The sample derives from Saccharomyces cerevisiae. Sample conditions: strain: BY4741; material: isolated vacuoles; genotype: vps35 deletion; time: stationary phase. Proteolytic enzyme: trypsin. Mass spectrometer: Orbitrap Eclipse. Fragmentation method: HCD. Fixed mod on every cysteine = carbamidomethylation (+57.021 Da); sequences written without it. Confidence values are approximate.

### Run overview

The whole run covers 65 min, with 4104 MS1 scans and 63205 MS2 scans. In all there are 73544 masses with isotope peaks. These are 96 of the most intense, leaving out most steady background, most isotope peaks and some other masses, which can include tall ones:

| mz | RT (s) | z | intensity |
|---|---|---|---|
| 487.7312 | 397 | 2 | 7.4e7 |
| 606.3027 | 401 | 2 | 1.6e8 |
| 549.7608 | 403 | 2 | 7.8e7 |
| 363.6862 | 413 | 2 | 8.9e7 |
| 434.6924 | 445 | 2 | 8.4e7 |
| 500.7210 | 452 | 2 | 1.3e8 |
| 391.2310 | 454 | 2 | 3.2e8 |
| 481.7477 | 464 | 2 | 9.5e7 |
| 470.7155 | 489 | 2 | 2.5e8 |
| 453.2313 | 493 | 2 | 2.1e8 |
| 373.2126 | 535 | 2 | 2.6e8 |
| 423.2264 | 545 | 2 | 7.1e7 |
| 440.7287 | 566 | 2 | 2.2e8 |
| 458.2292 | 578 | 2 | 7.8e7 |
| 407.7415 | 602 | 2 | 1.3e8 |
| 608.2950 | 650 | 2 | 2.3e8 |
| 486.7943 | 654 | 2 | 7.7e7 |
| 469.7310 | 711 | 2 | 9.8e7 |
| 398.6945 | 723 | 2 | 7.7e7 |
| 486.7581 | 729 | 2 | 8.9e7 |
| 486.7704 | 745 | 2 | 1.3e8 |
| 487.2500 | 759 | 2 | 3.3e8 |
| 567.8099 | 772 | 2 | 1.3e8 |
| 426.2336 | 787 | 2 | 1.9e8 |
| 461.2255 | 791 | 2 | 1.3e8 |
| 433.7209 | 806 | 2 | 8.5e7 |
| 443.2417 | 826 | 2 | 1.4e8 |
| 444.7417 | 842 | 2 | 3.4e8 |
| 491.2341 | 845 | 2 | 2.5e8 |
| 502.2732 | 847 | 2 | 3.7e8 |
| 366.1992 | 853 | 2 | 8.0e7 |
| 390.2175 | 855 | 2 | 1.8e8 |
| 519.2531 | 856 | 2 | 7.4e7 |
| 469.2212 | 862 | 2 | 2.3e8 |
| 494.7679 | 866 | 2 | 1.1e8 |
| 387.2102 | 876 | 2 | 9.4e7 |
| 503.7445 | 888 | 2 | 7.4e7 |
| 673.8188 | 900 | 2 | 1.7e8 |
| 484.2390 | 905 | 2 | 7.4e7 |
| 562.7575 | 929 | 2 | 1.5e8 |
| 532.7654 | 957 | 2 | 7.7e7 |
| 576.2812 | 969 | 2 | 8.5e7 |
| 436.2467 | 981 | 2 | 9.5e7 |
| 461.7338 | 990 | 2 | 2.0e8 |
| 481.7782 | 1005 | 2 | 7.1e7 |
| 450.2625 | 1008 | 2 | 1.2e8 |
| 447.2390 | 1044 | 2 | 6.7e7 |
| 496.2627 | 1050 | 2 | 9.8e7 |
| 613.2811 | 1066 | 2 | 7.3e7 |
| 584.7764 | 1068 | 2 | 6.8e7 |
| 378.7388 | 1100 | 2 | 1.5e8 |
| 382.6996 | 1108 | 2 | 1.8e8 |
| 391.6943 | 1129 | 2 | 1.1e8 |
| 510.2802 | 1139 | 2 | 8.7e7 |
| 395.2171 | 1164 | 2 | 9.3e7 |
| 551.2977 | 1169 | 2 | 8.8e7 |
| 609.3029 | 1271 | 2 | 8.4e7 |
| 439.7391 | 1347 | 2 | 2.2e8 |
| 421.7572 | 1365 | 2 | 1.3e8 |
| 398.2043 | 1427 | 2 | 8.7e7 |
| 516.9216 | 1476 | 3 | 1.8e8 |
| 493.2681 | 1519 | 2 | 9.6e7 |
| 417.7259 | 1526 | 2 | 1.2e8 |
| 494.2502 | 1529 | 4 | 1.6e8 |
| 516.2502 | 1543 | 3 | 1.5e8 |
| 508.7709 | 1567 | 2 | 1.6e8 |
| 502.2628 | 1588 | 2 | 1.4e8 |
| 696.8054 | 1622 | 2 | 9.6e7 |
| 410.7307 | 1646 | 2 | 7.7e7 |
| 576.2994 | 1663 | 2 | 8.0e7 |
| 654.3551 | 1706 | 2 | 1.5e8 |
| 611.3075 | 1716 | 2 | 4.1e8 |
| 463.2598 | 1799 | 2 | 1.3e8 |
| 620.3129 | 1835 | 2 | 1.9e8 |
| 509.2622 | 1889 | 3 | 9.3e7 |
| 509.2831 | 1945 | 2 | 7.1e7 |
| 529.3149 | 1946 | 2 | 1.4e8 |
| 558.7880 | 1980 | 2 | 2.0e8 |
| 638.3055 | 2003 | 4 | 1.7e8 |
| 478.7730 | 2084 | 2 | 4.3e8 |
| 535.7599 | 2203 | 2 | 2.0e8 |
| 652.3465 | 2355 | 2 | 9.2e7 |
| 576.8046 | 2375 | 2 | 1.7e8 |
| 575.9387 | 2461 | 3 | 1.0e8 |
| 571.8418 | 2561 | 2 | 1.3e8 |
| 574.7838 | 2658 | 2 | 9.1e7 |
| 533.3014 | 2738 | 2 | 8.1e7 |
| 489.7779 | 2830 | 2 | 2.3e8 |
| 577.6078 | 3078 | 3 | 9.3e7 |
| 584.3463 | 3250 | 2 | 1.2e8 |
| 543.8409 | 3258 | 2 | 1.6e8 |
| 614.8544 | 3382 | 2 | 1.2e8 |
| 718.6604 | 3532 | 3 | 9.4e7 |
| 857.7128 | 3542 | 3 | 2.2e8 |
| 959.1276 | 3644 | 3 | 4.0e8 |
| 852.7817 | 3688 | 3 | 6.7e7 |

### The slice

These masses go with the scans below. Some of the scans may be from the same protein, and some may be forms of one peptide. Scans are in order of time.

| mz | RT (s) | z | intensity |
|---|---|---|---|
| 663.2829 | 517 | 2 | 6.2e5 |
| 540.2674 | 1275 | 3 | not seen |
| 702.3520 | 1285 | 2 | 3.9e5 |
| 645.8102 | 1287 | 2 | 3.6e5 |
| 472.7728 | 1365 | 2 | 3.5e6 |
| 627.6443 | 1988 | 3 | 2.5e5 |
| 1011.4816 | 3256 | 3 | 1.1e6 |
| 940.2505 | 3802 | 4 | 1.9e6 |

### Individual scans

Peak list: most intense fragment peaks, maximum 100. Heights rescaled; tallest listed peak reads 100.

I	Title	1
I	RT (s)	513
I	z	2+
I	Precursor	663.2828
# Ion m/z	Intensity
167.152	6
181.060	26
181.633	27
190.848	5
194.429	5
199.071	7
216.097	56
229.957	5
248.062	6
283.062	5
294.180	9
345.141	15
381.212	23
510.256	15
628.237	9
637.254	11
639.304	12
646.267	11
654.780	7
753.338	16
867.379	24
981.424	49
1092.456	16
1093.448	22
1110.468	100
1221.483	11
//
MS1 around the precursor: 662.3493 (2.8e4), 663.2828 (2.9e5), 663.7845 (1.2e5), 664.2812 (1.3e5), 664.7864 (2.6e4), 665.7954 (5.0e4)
Ion assignments:
199.071  b2-NH3
216.097  b2
294.180  y2
345.141  b3
381.212  y3
510.256  y4
753.338  y6
867.379  y7
981.424  y8
1092.456  y9-H2O
1093.448  y9-NH3
1110.468  y9
Sequences that fit:
1. SQENNNEESFK (almost certain, 99%)

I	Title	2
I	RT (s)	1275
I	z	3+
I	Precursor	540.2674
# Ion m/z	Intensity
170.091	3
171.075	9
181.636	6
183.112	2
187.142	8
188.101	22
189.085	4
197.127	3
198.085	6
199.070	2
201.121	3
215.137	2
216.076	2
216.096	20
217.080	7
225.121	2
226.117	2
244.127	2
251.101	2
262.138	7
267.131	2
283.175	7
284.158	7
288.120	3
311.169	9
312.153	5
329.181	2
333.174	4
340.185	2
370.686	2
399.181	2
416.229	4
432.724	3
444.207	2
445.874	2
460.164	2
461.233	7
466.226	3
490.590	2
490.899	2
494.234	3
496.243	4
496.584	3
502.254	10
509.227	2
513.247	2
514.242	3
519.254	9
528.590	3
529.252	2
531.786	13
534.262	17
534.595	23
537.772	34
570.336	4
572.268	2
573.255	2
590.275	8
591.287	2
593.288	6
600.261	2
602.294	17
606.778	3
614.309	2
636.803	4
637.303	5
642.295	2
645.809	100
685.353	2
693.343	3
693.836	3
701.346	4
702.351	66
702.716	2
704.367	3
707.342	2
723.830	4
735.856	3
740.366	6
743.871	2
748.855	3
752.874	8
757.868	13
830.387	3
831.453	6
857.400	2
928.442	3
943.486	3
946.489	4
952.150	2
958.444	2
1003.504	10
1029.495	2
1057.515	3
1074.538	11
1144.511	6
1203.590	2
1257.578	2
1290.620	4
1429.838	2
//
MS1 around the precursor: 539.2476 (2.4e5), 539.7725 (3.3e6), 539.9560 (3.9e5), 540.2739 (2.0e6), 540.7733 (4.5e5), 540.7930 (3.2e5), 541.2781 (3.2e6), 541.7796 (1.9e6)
Ion assignments:
183.112  internal IS-H2O
187.142  internal TI-CO
188.101  a2
189.085  internal SE-CO
197.127  internal TI-H2O
198.085  b2-H2O
199.070  b2-NH3
201.121  internal IS
215.137  internal TI
216.096  b2
217.080  internal SE
244.127  y2-H2O
262.138  y2
288.120  internal SEA
311.169  b3-H2O
312.153  b3-NH3
329.181  b3
333.174  y3
416.229  y7++
444.207  y4-NH3
461.233  y4
502.254  y9++
534.262  p-H2O+++
534.595  p-NH3+++
537.772  y10++
572.268  y5-H2O
573.255  y5-NH3
590.275  y5
593.288  y11-H2O++
602.294  y11++
636.803  y12-H2O++
637.303  y12-H2O++ M+1
645.809  y12++
685.353  y6-H2O
693.343  y13-H2O++
693.836  y13-NH3++
702.351  y13++
743.871  y14-H2O++
752.874  y14++
831.453  y7
1003.504  y9
1057.515  y10-NH3
1074.538  y10
1203.590  y11
1290.620  y12
Sequences that fit:
1. NTISEAGDKLEQADK (almost certain, 99%)

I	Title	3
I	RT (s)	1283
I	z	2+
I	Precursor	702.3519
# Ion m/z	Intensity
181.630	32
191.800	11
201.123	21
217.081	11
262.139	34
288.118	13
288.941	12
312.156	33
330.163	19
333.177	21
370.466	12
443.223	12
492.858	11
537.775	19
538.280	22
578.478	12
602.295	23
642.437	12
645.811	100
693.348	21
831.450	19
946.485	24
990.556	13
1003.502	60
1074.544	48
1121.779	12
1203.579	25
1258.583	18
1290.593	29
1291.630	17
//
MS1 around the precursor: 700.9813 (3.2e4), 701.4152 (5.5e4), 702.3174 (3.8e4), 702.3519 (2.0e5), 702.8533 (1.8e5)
Against scan 2, the neutral mass is about 215.09 Da lighter. Recurring here: scan 2's y7, y9, y10, y10++, y11, y11++, y12 and y12++.
Ion assignments:
201.123  b2
217.081  internal SE
262.139  y2
288.118  internal SEA
312.156  b3-H2O
330.163  b3
333.177  y3
443.223  y4-H2O
537.775  y10++
538.280  y10++ M+1
602.295  y11++
645.811  y12++
693.348  p-H2O++
831.450  y7
946.485  y8
1003.502  y9
1074.544  y10
1203.579  y11
1290.593  y12
Sequences that fit:
1. ISEAGDKLEQADK (almost certain, 99%)

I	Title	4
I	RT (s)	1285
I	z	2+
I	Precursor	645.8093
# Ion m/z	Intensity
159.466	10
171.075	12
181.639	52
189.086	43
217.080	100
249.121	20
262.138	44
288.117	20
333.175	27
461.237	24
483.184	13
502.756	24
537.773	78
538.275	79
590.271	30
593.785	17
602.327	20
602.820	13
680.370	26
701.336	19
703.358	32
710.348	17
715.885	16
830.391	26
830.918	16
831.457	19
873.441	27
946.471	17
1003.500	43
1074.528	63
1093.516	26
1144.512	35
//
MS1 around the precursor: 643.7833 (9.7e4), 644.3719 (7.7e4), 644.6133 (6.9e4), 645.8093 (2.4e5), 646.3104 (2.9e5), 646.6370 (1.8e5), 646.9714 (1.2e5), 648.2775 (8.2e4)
Compared with scan 3, this peptide measures about 113.09 Da lighter. The two peak together, so the shorter may have broken off the longer in the ion source. Recurring here: scan 3's y2, y3, y7, y8, y9, y10 and y10++. Shifted by that mass: that scan's b3 to 217.080 (b2 here).
Ion assignments:
189.086  a2
217.080  b2
262.138  y2
288.117  b3
333.175  y3
461.237  y4
537.773  y10++
538.275  y10++ M+1
590.271  y5
593.785  y11-NH3++
701.336  b7
703.358  y6
830.391  b8
831.457  y7
946.471  y8
1003.500  y9
1074.528  y10
1144.512  b11
Sequences that fit:
1. SEAGDKLEQADK (almost certain, 99%)

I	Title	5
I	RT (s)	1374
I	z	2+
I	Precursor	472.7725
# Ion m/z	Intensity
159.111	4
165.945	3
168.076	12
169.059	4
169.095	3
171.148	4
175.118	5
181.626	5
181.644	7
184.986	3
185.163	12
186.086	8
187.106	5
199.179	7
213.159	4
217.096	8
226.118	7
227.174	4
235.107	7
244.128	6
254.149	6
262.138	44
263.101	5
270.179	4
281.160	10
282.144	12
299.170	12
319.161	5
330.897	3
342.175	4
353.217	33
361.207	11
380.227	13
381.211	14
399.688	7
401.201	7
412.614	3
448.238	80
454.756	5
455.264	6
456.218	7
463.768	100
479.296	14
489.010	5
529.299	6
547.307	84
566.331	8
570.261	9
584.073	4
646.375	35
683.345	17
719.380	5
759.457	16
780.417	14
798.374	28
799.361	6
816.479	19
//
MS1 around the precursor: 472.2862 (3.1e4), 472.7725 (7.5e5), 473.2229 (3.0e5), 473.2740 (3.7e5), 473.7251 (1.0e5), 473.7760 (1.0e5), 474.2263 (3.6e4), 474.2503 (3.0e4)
Ion assignments:
159.111  internal VS-CO
168.076  b2-H2O
169.059  b2-NH3
169.095  internal VS-H2O
185.163  internal LV-CO
186.086  b2
187.106  internal VS
213.159  internal LV
244.128  y2-H2O
262.138  y2
270.179  internal GLV
281.160  b3-H2O
282.144  b3-NH3
299.170  b3
361.207  y3
381.211  b4-NH3
401.201  internal VSVD
448.238  y4
463.768  p-H2O++
479.296  b5-H2O
529.299  y5-H2O
547.307  y5
566.331  b6-H2O
646.375  y6
759.457  y7
780.417  b8-H2O
816.479  y8
Sequences that fit:
1. QGLVVSVDK (almost certain, 99%)

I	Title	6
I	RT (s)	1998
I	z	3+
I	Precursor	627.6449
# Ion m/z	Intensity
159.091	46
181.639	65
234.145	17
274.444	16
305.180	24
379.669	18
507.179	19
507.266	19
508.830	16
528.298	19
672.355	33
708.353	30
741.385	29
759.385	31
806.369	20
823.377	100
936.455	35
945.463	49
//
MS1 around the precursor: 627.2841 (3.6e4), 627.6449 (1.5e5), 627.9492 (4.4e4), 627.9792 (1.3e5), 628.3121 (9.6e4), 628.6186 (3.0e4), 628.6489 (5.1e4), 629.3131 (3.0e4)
Ion assignments:
159.091  immonium W
234.145  y2
305.180  y3
672.355  b6
708.353  y7
741.385  b7-H2O
759.385  b7
823.377  y8
936.455  y9
945.463  b8
Sequences that fit:
1. KAEETISWLDSNTTASK (highly likely, 90%)

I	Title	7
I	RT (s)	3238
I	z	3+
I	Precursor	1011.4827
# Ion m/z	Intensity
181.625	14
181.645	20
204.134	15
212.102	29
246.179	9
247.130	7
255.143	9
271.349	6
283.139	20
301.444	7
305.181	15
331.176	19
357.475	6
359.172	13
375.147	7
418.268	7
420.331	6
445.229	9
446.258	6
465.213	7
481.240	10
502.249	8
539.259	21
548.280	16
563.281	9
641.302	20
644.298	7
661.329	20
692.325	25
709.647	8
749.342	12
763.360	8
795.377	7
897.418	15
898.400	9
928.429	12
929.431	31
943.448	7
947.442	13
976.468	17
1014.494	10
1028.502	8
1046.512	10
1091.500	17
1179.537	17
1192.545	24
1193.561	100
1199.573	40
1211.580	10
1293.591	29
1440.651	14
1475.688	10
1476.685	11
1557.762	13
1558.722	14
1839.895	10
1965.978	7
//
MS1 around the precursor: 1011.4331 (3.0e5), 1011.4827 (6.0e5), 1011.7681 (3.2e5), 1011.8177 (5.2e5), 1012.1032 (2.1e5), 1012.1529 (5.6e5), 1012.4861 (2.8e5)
Ion assignments:
212.102  internal PGG
247.130  y2
283.139  internal GGAP
359.172  internal PGGF
445.229  y4
502.249  y5
563.281  internal PPAPEA
644.298  b7-NH3
661.329  b7
928.429  y9
943.448  b11
1014.494  b12
1193.561  y12
1199.573  b15
1475.688  y16
1476.685  y16 M+1
1557.762  b19
1839.895  b23
Sequences that fit:
1. LYQAGGAPGGAAGGAPGGFPGGAPPAPEAEGPTVE (highly likely, 90%)

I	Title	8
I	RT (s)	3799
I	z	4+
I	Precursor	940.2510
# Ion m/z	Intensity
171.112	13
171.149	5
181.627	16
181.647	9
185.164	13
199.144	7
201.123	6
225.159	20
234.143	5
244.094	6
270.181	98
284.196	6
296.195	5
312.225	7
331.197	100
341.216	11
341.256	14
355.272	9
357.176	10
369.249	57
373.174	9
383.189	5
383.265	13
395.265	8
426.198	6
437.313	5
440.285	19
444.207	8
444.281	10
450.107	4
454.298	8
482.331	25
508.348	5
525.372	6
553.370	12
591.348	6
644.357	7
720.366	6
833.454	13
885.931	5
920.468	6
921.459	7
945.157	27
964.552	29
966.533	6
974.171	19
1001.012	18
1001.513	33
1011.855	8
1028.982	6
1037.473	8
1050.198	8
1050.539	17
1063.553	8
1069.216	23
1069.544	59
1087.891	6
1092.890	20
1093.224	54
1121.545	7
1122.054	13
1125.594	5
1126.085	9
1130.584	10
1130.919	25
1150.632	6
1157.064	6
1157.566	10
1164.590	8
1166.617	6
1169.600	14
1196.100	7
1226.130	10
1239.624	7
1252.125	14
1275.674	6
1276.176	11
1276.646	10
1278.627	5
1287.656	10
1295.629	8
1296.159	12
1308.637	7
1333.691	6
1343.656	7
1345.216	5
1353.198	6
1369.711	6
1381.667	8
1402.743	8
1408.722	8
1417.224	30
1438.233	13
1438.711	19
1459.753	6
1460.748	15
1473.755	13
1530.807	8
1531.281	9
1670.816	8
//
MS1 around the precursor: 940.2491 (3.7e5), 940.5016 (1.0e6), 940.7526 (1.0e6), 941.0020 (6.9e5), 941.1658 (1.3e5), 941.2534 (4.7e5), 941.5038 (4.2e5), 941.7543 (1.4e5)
Ion assignments:
171.112  b2
171.149  internal VV-CO
199.144  internal VV
201.123  internal IS
234.143  y2
244.094  internal AGD
270.181  b3
284.196  internal VIA
312.225  internal LVV
331.197  y3
341.216  internal VIAG
341.256  a4
357.176  internal IAGD
369.249  b4
373.174  internal GDIS
383.189  internal PADV
383.265  internal VVIA
444.281  y4
482.331  b5
525.372  a6
553.370  b6
591.348  y5
644.357  y11++
945.157  y25+++
964.552  y8
974.171  y26+++
1001.012  y17++
1001.513  y17++ M+1
1011.855  y27+++
1050.198  y28+++
1050.539  y28+++ M+1
1069.216  y29+++
1069.544  y29+++ M+1
1092.890  y30+++
1093.224  y30+++ M+1
1126.085  y19++
1130.584  y31+++
1130.919  y31+++ M+1
1150.632  y10
1169.600  y20++
1226.130  y21++
1275.674  y22++
1276.176  y22++ M+1
1402.743  y12
1408.722  y25-NH3++
1417.224  y25++
1460.748  y26++
Sequences that fit:
1. GLVVIAGDISPADVISHIPVLCEDHSVPYIFIPSK (almost certain, 99%)

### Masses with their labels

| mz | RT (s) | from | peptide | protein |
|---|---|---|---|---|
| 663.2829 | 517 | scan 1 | SQENNNEESFK | TAF3 |
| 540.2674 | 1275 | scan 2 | NTISEAGDKLEQADK | SSA1 (or a close relative) |
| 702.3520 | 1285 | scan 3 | ISEAGDKLEQADK | SSA1 (or a close relative) |
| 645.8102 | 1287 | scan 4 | SEAGDKLEQADK | SSA1 (or a close relative) |
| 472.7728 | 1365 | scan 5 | QGLVVSVDK | MBF1 |
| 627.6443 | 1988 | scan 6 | KAEETISWLDSNTTASK | SSA1 |
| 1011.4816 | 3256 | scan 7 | LYQAGGAPGGAAGGAPGGFPGGAPPAPEAEGPTVE | SSA1 |
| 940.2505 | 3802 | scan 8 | GLVVIAGDISPADVISHIPVLCEDHSVPYIFIPSK | NHP2 |

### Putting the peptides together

- Scans 2, 3, 4, 6 and 7: 5 peptides of Heat shock protein SSA1 (SSA1, P10591). These scans cover residues 548-562, 568-584 and 605-639 of its 642 residues. 3 of the peptides could also come from a close relative.